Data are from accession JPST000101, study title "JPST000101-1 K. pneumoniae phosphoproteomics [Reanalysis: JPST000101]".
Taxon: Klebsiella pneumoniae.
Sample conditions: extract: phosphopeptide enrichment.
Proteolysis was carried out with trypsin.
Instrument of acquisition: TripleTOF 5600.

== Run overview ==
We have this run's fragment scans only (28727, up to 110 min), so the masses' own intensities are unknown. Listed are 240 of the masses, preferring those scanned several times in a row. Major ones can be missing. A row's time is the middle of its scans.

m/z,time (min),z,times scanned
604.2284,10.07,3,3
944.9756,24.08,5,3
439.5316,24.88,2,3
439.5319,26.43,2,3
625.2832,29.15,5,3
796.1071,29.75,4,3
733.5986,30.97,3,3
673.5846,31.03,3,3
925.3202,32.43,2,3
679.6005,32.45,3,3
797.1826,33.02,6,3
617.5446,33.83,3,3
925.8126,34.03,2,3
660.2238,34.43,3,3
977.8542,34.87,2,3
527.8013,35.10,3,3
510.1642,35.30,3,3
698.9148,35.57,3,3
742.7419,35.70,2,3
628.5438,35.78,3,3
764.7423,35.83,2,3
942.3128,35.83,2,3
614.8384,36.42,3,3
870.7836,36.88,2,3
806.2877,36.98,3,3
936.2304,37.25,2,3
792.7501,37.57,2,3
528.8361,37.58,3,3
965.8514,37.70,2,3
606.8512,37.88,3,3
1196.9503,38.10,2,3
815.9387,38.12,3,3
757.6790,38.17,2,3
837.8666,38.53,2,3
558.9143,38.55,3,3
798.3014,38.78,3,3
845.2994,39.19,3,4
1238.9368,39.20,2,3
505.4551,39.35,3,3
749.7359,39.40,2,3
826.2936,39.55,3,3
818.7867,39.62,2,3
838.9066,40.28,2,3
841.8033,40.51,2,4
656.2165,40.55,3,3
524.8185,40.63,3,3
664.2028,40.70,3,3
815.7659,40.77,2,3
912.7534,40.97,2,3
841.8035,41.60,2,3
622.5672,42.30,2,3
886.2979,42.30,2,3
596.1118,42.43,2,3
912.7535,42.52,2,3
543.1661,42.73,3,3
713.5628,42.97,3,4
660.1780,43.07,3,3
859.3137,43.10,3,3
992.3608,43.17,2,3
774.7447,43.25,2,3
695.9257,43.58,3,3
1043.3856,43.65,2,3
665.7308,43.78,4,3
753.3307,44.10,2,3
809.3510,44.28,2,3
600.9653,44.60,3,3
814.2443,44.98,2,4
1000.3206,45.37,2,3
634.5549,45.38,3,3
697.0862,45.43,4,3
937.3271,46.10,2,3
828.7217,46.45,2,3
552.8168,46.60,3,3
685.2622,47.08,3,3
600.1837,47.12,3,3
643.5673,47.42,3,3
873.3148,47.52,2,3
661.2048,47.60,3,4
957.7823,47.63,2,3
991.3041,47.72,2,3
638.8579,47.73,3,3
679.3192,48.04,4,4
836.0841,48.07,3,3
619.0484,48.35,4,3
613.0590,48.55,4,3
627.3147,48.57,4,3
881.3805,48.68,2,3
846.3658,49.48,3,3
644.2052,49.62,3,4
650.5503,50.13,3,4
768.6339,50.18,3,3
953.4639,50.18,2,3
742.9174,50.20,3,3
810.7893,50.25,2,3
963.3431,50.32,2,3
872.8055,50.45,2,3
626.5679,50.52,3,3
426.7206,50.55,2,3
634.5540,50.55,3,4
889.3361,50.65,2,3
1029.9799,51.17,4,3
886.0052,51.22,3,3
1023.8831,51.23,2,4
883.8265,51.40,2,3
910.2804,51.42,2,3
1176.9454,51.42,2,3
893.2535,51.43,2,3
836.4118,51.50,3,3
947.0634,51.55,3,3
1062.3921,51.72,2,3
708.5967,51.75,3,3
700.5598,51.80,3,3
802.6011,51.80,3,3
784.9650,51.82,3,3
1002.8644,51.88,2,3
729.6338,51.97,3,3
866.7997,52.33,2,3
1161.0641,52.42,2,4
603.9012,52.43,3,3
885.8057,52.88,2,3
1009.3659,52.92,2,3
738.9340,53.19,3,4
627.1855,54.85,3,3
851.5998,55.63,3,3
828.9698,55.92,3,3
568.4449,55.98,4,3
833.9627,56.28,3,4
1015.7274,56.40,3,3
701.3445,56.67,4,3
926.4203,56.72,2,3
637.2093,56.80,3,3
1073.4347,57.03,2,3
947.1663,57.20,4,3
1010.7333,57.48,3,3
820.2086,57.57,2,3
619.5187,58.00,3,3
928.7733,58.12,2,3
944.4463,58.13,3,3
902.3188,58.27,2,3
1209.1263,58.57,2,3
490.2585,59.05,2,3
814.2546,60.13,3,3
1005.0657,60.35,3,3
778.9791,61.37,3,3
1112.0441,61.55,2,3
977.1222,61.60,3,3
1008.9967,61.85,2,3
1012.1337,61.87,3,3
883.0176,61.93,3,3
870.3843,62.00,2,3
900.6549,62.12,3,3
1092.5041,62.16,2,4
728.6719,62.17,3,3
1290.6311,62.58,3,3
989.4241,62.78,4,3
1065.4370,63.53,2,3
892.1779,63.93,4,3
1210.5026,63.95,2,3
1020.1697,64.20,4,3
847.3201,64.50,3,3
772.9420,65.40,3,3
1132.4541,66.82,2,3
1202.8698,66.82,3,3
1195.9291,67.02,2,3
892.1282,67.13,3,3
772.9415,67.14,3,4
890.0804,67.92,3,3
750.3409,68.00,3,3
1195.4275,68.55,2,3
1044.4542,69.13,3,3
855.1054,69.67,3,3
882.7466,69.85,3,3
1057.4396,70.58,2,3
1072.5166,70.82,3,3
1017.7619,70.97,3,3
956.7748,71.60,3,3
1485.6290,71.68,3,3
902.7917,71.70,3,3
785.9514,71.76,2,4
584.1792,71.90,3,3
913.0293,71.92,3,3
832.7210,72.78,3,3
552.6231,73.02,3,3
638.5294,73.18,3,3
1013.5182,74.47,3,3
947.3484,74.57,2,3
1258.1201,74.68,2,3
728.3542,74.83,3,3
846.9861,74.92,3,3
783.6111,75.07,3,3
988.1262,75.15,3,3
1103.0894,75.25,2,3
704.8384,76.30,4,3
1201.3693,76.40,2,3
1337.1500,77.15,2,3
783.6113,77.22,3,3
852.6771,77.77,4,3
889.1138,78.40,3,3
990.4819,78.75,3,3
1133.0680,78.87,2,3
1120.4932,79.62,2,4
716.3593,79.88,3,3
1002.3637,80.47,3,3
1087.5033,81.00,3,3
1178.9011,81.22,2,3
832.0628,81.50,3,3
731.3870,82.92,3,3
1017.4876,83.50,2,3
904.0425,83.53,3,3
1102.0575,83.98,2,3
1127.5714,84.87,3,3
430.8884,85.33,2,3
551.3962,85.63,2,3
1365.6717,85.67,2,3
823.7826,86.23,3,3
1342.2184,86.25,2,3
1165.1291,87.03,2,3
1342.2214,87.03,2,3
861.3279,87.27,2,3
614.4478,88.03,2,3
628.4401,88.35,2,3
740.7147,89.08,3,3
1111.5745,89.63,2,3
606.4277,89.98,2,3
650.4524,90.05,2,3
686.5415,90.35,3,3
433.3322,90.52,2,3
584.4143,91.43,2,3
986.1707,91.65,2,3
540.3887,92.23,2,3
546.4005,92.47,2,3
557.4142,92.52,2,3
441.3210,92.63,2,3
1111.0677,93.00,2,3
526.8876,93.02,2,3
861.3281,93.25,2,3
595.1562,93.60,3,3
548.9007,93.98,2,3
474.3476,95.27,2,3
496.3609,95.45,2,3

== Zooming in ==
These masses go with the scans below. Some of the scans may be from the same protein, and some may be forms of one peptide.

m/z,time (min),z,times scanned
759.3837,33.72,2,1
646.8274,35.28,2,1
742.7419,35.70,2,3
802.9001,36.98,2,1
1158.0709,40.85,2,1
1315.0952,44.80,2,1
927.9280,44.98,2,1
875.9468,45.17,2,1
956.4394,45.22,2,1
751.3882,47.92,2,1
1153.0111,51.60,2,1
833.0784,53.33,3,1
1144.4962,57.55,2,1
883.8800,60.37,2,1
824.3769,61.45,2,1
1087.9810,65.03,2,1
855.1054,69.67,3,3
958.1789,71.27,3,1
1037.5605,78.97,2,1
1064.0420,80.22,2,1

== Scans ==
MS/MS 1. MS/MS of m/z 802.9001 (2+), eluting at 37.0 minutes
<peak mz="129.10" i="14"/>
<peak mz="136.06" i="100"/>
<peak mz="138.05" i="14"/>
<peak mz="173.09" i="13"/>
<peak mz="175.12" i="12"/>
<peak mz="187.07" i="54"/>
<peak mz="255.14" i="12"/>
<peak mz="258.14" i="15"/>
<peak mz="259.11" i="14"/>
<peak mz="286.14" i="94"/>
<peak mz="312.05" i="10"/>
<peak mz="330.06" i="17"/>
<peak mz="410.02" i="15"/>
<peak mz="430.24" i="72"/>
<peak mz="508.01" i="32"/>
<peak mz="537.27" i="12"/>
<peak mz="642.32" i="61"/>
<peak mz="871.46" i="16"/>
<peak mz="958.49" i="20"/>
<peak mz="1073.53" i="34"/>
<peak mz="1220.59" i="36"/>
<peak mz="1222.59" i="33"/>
Ions assigned: y1 (175.12) | y4 (430.24) | y6 (642.32) | y8 (871.46) | y9 (958.49) | y10 (1073.53) | y10^2+ (537.27) | y11 (1220.59) | b2 (187.07) | b3 (286.14) | y2-NH3 (255.14) | a3 (258.14)
Top candidate: GEVVFDSTKPDGTPR
Reliability: confident

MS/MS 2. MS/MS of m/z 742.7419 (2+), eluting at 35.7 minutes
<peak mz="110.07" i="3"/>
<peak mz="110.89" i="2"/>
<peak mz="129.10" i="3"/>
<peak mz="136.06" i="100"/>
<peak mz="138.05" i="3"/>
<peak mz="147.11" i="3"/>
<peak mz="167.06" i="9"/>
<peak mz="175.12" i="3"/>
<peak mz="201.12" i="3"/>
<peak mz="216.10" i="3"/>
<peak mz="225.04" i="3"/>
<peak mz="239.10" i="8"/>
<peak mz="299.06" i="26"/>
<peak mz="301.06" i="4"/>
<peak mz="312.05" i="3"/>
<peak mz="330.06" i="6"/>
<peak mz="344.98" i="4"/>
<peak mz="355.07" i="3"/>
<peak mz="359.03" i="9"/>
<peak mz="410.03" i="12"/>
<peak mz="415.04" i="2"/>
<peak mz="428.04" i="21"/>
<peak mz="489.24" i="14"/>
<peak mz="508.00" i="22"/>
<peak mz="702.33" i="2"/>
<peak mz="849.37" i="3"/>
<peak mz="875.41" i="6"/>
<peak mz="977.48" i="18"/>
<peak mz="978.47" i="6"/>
Ions assigned: none
Top candidate: no peptide assigned

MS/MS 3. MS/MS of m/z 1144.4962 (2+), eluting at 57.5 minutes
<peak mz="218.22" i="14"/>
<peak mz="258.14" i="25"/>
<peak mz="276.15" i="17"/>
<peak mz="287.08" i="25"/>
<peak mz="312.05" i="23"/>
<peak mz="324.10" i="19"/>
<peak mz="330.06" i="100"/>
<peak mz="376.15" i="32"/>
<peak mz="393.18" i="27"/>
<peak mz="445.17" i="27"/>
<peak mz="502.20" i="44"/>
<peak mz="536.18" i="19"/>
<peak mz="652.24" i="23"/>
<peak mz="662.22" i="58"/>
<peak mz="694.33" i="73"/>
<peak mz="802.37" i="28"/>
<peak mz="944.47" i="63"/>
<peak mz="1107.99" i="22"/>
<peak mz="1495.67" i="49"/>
Ions assigned: y2 (276.15) | y6 (694.33) | y8 (944.47) | y13 (1495.67) | b3 (376.15) | b4 (536.18) | y2-H2O (258.14) | b6-H2O (662.22) | int(YC[Carbamidomethyl]) (324.10)
Top candidate: [Gln->pyro-Glu]-QTYC[Carbamidomethyl]GSIGAEYMHITSTEEK
Reliability: fairly confident

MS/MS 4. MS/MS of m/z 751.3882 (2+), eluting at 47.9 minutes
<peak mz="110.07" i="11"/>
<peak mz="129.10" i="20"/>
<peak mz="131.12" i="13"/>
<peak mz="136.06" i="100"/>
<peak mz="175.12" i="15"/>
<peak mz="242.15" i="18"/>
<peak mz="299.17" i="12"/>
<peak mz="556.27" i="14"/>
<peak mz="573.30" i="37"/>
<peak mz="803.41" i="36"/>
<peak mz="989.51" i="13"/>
Ions assigned: y1 (175.12) | y5 (573.30) | y7 (803.41) | y9 (989.51) | b2 (242.15) | b3 (299.17) | y5-NH3 (556.27)
Top candidate: LQGVDSVMVPTAER
Reliability: fairly confident

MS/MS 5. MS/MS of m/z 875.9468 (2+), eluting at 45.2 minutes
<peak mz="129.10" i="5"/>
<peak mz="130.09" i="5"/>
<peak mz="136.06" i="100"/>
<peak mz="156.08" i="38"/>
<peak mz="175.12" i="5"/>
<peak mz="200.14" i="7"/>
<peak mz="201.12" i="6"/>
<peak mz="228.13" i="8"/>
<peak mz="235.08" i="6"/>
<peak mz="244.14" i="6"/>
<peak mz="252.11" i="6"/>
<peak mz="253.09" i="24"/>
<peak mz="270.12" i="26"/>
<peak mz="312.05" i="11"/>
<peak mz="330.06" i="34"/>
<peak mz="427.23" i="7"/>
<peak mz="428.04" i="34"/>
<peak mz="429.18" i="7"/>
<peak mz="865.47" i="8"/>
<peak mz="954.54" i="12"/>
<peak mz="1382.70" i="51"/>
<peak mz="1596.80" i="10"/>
Ions assigned: y1 (156.08) | y2 (270.12) | b2 (244.14) | b8 (954.54) | b12 (1382.70) | y2-H2O (252.11) | y2-NH3 (253.09) | int(LNAQ) (427.23)
Top candidate: SRQELNLLNAQDVNH
Reliability: fairly confident

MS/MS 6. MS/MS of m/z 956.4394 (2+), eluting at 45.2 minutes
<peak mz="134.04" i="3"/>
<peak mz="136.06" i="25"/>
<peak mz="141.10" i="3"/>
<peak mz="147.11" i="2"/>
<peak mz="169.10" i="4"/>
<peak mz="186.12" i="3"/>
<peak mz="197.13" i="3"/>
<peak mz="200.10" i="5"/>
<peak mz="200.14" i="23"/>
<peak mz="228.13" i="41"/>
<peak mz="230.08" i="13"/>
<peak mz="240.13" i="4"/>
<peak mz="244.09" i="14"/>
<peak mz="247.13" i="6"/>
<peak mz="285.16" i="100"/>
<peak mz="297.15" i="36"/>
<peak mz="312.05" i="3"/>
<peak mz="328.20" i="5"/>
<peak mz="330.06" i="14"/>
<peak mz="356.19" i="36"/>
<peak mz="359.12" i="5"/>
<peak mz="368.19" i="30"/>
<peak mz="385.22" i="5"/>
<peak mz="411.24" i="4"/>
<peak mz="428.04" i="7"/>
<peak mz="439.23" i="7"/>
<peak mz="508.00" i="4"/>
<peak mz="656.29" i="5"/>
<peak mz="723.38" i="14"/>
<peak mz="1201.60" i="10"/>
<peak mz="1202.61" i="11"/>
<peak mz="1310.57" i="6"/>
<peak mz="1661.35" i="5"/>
Ions assigned: y1 (134.04) | y2 (247.13) | b2 (228.13) | b3 (285.16) | b4 (356.19) | b8 (723.38) | a2 (200.14) | a4 (328.20) | int(AP-CO) (141.10) | int(AP) (169.10) | int(AQ) (200.10) | int(ND) (230.08) | int(APA) (240.13) | int(NE) (244.09) | int(PAQ) (297.15) | int(DNE) (359.12) | int(APAQ) (368.19) | int(PAQAA) (439.23)
Top candidate: [Carbamidomethyl]-VAGAPAQAAGNNDLDNELD
Reliability: tentative

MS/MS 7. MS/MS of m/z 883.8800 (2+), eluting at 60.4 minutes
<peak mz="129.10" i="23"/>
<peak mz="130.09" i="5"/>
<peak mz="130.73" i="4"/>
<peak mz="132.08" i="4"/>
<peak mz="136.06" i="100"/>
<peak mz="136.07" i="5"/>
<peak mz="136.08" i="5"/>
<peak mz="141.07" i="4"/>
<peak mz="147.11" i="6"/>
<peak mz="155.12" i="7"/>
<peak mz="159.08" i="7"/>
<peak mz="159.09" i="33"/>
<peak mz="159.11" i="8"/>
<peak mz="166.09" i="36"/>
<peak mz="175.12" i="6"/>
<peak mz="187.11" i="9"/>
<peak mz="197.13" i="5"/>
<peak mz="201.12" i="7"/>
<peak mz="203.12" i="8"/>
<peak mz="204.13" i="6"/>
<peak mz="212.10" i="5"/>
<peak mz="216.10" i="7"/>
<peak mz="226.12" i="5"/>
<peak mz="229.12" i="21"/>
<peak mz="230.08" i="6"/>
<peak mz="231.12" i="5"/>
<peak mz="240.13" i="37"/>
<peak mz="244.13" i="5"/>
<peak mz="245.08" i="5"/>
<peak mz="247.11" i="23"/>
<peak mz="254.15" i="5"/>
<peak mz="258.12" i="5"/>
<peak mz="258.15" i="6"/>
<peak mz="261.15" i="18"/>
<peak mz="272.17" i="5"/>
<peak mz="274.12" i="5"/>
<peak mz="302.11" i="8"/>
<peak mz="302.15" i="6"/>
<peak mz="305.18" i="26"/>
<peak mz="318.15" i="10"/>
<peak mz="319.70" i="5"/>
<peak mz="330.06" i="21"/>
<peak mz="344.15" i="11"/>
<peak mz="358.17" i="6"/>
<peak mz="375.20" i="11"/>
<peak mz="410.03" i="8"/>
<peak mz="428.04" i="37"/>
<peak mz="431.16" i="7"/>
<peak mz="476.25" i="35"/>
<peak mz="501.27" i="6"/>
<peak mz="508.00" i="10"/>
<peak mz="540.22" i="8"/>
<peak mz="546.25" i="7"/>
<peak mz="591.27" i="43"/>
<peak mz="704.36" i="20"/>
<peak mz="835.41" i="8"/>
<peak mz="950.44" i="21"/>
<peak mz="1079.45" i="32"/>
Ions assigned: y1 (147.11) | y2 (261.15) | y3 (375.20) | y4 (476.25) | y5 (591.27) | y6 (704.36) | y7 (835.41) | y8 (950.44) | y9 (1079.45) | b2 (159.08) | b3 (258.15) | y1-H2O (129.10) | y1-NH3 (130.09) | y2-NH3 (244.13) | y3-NH3 (358.17) | b2-H2O (141.07) | b3-H2O (240.13) | int(VED) (344.15) | int(EDW) (431.16) | immonium W (159.09)
Top candidate: ASVEDWEDMIDTNNK
Reliability: confident

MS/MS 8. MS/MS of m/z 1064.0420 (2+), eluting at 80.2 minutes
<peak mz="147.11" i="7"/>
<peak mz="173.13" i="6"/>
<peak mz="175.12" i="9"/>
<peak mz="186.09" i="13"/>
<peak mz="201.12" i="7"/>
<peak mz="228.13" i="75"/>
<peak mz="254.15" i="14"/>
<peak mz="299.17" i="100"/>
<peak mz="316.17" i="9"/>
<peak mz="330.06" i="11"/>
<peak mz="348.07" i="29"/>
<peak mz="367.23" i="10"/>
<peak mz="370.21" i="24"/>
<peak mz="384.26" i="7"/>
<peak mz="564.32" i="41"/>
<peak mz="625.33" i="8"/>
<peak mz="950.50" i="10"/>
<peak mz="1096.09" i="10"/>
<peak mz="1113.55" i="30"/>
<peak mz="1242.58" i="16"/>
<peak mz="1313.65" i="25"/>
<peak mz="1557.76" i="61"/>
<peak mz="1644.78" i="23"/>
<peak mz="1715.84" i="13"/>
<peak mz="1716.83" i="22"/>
Ions assigned: y1 (175.12) | y4 (564.32) | y8 (950.50) | y9 (1113.55) | y10 (1242.58) | y11 (1313.65) | y13 (1557.76) | y14 (1644.78) | y15 (1715.84) | b2 (228.13) | b3 (299.17) | int(SL-CO) (173.13) | int(NA) (186.09) | int(SL) (201.12) | int(PFA) (316.17) | int(NAIA) (370.21) | y15 iso1 (1716.83)
Top candidate: INAIASPFAEYASLDELFR
Reliability: confident

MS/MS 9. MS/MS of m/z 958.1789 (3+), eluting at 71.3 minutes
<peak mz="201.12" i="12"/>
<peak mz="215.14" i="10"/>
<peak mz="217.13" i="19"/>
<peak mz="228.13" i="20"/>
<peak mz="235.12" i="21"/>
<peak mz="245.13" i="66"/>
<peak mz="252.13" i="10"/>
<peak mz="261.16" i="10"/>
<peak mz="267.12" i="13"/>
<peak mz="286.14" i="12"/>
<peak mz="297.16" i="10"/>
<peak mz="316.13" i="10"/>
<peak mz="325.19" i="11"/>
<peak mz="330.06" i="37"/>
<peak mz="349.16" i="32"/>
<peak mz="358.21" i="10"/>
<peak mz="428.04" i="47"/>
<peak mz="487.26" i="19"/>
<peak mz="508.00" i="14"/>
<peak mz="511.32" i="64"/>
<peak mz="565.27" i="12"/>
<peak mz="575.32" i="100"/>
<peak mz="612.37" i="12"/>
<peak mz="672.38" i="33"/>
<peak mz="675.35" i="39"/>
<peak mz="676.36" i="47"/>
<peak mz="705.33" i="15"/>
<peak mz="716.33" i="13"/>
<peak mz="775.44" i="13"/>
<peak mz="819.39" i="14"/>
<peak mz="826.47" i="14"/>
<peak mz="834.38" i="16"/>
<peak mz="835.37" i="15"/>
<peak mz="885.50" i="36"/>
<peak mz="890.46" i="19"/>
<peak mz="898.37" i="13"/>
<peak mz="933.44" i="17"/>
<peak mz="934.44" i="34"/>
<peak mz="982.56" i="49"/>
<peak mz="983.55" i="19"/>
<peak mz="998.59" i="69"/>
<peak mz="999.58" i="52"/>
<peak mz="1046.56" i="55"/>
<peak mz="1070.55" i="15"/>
Ions assigned: y5 (575.32) | y6 (676.36) | y7 (775.44) | y8 (890.46) | y10 (1046.56) | b2 (228.13) | b6 (675.35) | b8 (885.50) | b9 (998.59) | y5-CH4SO (511.32) | y6-CH4SO (612.37) | y8-CH4SO (826.47) | y10-CH4SO (982.56) | int(DGI) (286.14) | int(PAM[Oxidation]) (316.13) | int(NPI) (325.19) | int(PHN) (349.16) | int(IPF) (358.21) | int(PFIE) (487.26) | int(PHNPII) (672.38)
Top candidate: LNVPHNPIIPFIEGDGIGVDVTPAM[Oxidation]LK
Reliability: fairly confident

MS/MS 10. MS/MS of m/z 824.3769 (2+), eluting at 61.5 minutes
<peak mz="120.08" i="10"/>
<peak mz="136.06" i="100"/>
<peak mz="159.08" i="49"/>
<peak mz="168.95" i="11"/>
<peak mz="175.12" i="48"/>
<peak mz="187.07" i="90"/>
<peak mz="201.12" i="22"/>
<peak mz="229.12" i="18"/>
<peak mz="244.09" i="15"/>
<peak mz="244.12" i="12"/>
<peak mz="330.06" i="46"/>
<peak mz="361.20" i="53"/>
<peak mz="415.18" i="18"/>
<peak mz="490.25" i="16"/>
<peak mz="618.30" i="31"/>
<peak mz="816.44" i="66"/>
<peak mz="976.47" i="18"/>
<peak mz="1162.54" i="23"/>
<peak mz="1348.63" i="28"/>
Ions assigned: y1 (175.12) | y2 (361.20) | y3 (490.25) | y4 (618.30) | y6 (816.44) | y7 (976.47) | y9 (1162.54) | b2 (187.07) | b4 (415.18) | a2 (159.08) | int(LD-CO) (201.12) | int(LD) (229.12) | int(DAG) (244.09)
Top candidate: DALDAGEC[Carbamidomethyl]VVQEWR
Reliability: confident

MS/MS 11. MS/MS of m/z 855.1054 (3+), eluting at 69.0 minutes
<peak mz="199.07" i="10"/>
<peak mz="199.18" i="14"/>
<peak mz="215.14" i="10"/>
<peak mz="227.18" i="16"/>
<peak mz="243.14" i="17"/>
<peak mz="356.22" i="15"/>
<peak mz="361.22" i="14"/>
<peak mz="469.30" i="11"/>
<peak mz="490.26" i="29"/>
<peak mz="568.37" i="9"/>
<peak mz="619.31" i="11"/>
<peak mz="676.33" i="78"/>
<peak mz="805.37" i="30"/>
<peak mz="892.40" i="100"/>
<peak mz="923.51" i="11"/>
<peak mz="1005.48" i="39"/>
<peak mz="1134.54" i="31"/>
Ions assigned: y6 (676.33) | y9 (1005.48) | y10 (1134.54) | b2 (243.14) | b3 (356.22) | a2 (215.14)
Top candidate: IELQSQLSM[Oxidation]KAALEDTLAETEAR
Reliability: tentative

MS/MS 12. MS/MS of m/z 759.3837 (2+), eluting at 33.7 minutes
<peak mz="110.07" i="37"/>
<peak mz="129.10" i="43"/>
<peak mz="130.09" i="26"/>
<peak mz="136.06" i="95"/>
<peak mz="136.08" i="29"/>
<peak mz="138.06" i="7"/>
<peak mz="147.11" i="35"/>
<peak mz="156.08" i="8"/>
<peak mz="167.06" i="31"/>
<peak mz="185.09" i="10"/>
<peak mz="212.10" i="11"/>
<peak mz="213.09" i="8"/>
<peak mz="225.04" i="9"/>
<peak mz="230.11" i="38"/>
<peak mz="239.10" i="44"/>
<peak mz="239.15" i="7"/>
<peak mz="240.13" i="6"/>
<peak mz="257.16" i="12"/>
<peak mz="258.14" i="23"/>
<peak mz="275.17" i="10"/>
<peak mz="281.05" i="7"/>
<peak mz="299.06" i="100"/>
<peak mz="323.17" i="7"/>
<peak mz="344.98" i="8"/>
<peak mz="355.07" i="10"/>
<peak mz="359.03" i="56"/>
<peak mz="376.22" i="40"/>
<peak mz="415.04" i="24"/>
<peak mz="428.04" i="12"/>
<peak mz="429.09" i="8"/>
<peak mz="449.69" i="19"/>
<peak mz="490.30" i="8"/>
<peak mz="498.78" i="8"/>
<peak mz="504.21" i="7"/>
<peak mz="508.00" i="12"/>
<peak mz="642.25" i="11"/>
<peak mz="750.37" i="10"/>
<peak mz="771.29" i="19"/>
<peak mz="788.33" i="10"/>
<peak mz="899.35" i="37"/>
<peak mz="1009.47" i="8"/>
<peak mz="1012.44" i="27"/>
Ions assigned: y1 (147.11) | y2 (275.17) | y3 (376.22) | y8^2+ (498.78) | b2 (230.11) | b6 (788.33) | y1-H2O (129.10) | y1-NH3 (130.09) | y2-H2O (257.16) | y2-NH3 (258.14) | b2-H2O (212.10) | b2-NH3 (213.09) | b4-H2O (504.21) | b5-NH3 (642.25) | b6-NH3 (771.29) | b7-NH3 (899.35) | b7-H2O^2+ (449.69) | b8-NH3 (1012.44) | p-H2O^2+ (750.37) | immonium H (110.07) | immonium Y (136.08)
Top candidate: QTYEHEQLITQK
Reliability: confident

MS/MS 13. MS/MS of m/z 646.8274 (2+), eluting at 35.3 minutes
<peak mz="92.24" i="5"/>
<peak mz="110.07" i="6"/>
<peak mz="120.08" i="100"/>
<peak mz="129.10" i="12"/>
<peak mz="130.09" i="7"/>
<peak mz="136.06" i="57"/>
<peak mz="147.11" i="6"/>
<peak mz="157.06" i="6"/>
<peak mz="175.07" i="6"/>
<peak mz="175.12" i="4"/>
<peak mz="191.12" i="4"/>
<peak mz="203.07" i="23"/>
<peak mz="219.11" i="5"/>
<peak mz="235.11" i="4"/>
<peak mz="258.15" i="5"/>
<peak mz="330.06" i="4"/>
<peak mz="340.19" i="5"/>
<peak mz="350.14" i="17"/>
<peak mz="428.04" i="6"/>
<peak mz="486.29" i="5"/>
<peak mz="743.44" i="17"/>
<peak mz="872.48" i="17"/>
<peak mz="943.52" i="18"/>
Ions assigned: y1 (147.11) | y4 (486.29) | y6 (743.44) | y7 (872.48) | y8 (943.52) | b2 (203.07) | b3 (350.14) | y1-H2O (129.10) | y1-NH3 (130.09) | y2-H2O (258.15) | a2 (175.07) | int(FA-CO) (191.12) | int(FA) (219.11) | int(PLE) (340.19) | immonium F (120.08)
Top candidate: SDFAETRPLEK
Reliability: confident

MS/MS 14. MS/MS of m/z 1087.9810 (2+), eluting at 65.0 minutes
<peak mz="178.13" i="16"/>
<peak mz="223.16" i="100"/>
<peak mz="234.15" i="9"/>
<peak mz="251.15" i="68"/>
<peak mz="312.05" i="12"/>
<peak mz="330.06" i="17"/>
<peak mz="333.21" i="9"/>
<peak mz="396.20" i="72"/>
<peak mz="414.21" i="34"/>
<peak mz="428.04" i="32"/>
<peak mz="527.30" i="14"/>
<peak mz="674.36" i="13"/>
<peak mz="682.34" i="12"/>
Ions assigned: y2 (234.15) | y3 (333.21) | b2 (251.15) | b3 (414.21) | b4 (527.30) | b5 (674.36) | b3-H2O (396.20) | a2 (223.16)
Top candidate: HIYLFC[Carbamidomethyl]S[Phospho]AGMSTS[Phospho]LLVSK picked at isotope +1
Reliability: doubtful
Alternative assignments: HIYLFC[Carbamidomethyl]S[Phospho]AGMS[Phospho]TSLLVSK picked at isotope +1 (doubtful); HIYLFC[Carbamidomethyl]SAGMS[Phospho]TS[Phospho]LLVSK picked at isotope +1 (doubtful); HIYLFC[Carbamidomethyl]S[Phospho]AGMST[Phospho]SLLVSK picked at isotope +1 (doubtful)

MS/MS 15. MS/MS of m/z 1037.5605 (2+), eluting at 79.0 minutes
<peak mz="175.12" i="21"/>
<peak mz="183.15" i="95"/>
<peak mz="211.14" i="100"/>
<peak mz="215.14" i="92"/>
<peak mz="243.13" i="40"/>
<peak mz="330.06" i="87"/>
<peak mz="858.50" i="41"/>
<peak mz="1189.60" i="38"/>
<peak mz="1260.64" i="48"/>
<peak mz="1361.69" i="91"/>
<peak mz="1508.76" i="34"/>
Ions assigned: y1 (175.12) | y7 (858.50) | y10 (1189.60) | y11 (1260.64) | y12 (1361.69) | y13 (1508.76) | b2 (243.13) | a2 (215.14) | int(LP-CO) (183.15) | int(LP) (211.14)
Top candidate: ELLPIFTAESDQLELLSR
Reliability: fairly confident

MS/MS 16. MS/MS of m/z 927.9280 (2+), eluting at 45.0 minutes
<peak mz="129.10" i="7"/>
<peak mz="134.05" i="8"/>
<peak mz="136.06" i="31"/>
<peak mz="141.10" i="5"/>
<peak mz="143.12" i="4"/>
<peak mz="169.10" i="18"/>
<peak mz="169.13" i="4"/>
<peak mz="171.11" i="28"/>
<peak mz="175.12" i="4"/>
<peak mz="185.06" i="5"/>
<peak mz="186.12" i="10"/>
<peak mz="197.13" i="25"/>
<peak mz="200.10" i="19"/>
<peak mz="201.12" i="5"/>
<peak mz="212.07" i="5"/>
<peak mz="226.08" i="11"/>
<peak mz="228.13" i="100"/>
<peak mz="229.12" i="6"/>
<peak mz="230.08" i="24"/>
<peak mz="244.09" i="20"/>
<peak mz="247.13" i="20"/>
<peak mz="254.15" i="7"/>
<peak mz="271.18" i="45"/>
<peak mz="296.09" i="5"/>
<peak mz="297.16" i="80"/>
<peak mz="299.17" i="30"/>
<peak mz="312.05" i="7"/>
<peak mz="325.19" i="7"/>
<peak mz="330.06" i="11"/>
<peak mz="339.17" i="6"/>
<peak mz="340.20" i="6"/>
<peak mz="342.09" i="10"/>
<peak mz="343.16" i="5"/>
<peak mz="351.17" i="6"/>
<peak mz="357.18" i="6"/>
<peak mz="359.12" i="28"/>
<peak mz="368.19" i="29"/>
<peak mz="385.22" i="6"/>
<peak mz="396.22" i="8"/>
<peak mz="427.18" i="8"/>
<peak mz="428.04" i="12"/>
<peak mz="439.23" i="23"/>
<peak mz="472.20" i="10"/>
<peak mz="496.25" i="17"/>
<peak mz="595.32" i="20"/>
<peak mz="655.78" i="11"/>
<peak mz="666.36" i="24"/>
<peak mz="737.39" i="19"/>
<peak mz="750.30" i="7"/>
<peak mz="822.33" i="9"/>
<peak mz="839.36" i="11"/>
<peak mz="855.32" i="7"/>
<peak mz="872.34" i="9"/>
Ions assigned: y1 (134.05) | y2 (247.13) | b2 (171.11) | b3 (228.13) | b4 (299.17) | b5 (396.22) | b7 (595.32) | b8 (666.36) | b9 (737.39) | y2-H2O (229.12) | a2 (143.12) | a4 (271.18) | int(AGA) (200.10) | int(PAQ) (297.16) | int(NEL-H2O) (339.17) | int(NDL) (343.16) | int(NEL) (357.18) | int(DNE) (359.12) | int(APAQ) (368.19) | int(PAQAA) (439.23)
Top candidate: VAGAPAQAAGNNDLDNELD
Reliability: confident

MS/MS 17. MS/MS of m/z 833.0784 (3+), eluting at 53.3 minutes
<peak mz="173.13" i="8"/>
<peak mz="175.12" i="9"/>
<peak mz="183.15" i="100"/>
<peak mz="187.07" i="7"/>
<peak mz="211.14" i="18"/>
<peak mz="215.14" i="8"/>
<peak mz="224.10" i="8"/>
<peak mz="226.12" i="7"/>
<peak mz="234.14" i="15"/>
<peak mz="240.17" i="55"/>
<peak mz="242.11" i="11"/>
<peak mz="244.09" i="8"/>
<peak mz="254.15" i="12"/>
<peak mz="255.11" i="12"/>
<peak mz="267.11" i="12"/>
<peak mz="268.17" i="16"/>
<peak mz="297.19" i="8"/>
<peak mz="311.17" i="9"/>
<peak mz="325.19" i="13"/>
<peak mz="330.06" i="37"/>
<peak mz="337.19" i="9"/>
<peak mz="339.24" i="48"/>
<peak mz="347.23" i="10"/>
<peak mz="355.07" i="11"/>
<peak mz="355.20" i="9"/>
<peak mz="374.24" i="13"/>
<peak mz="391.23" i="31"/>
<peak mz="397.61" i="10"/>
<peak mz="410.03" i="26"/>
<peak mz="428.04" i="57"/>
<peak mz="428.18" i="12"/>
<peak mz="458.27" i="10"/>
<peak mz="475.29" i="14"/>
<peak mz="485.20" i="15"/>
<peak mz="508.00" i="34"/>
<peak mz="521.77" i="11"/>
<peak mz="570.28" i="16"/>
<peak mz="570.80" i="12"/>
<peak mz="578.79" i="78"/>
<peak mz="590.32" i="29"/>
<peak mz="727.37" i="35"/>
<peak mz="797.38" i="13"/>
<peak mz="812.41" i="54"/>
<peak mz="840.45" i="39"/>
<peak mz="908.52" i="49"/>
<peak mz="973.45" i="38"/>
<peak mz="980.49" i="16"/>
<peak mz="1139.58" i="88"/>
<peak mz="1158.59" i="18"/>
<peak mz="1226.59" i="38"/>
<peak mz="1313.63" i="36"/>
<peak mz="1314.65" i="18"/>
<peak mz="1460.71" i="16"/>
Ions assigned: y2 (234.14) | y3 (347.23) | y4 (475.29) | y5 (590.32) | y6 (727.37) | y7 (840.45) | y9^2+ (521.77) | y10 (1139.58) | y10^2+ (570.28) | y11 (1226.59) | y12 (1313.63) | y13 (1460.71) | b3 (254.15) | y4-NH3 (458.27) | int(GPS-H2O) (224.10) | int(GPS) (242.11) | int(GGE) (244.09) | int(GPI) (268.17) | int(GPIS) (355.20) | int(PSGGE) (428.18)
Top candidate: VGPISVGPSGGEFSSPSDLHDQLSK
Reliability: confident

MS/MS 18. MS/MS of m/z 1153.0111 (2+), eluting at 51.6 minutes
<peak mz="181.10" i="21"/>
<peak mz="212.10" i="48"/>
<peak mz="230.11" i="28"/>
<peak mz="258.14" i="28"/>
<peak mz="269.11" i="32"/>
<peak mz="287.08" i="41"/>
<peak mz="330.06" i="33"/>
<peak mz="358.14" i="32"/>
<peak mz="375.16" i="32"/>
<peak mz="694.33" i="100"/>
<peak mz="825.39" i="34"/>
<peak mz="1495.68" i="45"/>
Ions assigned: y6 (694.33) | y13 (1495.68) | b2 (230.11) | y2-H2O (258.14) | b2-H2O (212.10) | b3-H2O (375.16) | int(MH) (269.11)
Top candidate: QTYC[Carbamidomethyl]GSIGAEYMHITSTEEK
Reliability: tentative

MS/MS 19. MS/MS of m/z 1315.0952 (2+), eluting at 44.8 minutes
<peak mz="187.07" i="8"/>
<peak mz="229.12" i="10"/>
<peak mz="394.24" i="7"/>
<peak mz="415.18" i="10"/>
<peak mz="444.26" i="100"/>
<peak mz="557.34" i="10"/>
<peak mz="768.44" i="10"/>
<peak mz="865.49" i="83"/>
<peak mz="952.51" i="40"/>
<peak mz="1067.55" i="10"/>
Ions assigned: y4 (444.26) | y5 (557.34) | y7 (768.44) | y8 (865.49) | y9 (952.51) | y10 (1067.55) | b2 (229.12) | b4 (415.18) | int(GE) (187.07)
Top candidate: DLGEVSGESC[Carbamidomethyl]QASNQDSPPNIPTAR
Reliability: fairly confident

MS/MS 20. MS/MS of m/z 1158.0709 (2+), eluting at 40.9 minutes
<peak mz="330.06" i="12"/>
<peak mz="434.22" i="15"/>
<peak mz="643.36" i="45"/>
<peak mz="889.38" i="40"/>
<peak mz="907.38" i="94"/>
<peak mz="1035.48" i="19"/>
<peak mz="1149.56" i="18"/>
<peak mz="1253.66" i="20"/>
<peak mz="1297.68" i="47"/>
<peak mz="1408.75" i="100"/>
Ions assigned: y4 (434.22) | y8 (907.38) | y9 (1035.48) | b5 (643.36) | b12 (1408.75) | y8-H2O (889.38) | p-NH3^2+ (1149.56)
Top candidate: IRFPEHC[Carbamidomethyl]GIGIKPC[Carbamidomethyl]SEEGTK
Reliability: tentative

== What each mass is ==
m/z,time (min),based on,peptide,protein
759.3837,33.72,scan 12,QTYEHEQLITQK,ftnA
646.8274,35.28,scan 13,SDFAETRPLEK,yhdH
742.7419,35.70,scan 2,no label,-
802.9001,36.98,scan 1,GEVVFDSTKPDGTPR,wcaG
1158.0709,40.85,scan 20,IRFPEHC[Carbamidomethyl]GIGIKPC[Carbamidomethyl]SEEGTK (uncertain),"icd, if the peptide is right"
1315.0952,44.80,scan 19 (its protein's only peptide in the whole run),DLGEVSGESC[Carbamidomethyl]QASNQDSPPNIPTAR,rcsF (rests on one peptide)
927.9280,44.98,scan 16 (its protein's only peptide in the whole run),VAGAPAQAAGNNDLDNELD,PTS mannose/fructose/sorbose transporter subunit IIC (A0AAW9UVY7) (rests on one peptide)
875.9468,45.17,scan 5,SRQELNLLNAQDVNH,wcaG
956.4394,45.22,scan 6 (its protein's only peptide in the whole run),[Carbamidomethyl]-VAGAPAQAAGNNDLDNELD (only a guess),"PTS mannose/fructose/sorbose transporter subunit IIC (A0AAW9UVY7), if the peptide is right (rests on one peptide)"
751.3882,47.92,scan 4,LQGVDSVMVPTAER,yhdH
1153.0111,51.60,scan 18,QTYC[Carbamidomethyl]GSIGAEYMHITSTEEK (uncertain),"sucA, if the peptide is right"
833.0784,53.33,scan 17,VGPISVGPSGGEFSSPSDLHDQLSK,DUF1471 domain-containing protein (A0A7X1HWT5)
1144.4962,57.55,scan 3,[Gln->pyro-Glu]-QTYC[Carbamidomethyl]GSIGAEYMHITSTEEK,sucA
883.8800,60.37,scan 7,ASVEDWEDMIDTNNK,NADP-dependent 3-hydroxy acid dehydrogenase YdfG (A0A220NYZ8)
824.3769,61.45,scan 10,DALDAGEC[Carbamidomethyl]VVQEWR,sucA
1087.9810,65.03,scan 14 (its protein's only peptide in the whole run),HIYLFC[Carbamidomethyl]S[Phospho]AGMSTS[Phospho]LLVSK picked at isotope +1 (only a guess),"PTS system N,N'-diacetylchitobiose-specific EIIB component (A0A927E0G4), if the peptide is right (rests on one peptide)"
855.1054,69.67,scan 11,IELQSQLSM[Oxidation]KAALEDTLAETEAR (uncertain),-
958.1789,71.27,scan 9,LNVPHNPIIPFIEGDGIGVDVTPAM[Oxidation]LK,icd
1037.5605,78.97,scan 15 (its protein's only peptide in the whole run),ELLPIFTAESDQLELLSR,yniA (rests on one peptide)
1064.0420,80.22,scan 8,INAIASPFAEYASLDELFR,ftnA

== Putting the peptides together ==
- Scans 1 and 5: 2 peptides of GDP-L-fucose synthase (wcaG, Q5KQY4). These scans cover residues 60-74 and 293-307 of its 346 residues.
- Scans 3 and 10: 2 peptides of 2-oxoglutarate dehydrogenase E1 component (sucA, A0A377WFR6). These scans cover residues 162-181 and 513-526 of its 936 residues. Scan 18 may belong here too.
- Scans 4 and 13: 2 peptides of Quinone oxidoreductase (yhdH, A0A377V5U5). These scans cover residues 433-443 and 496-509 of its 559 residues.
- Scans 8 and 12: 2 peptides of Ferritin (ftnA, A0A5C2LJ82). These scans cover residues 70-100 of its 165 residues.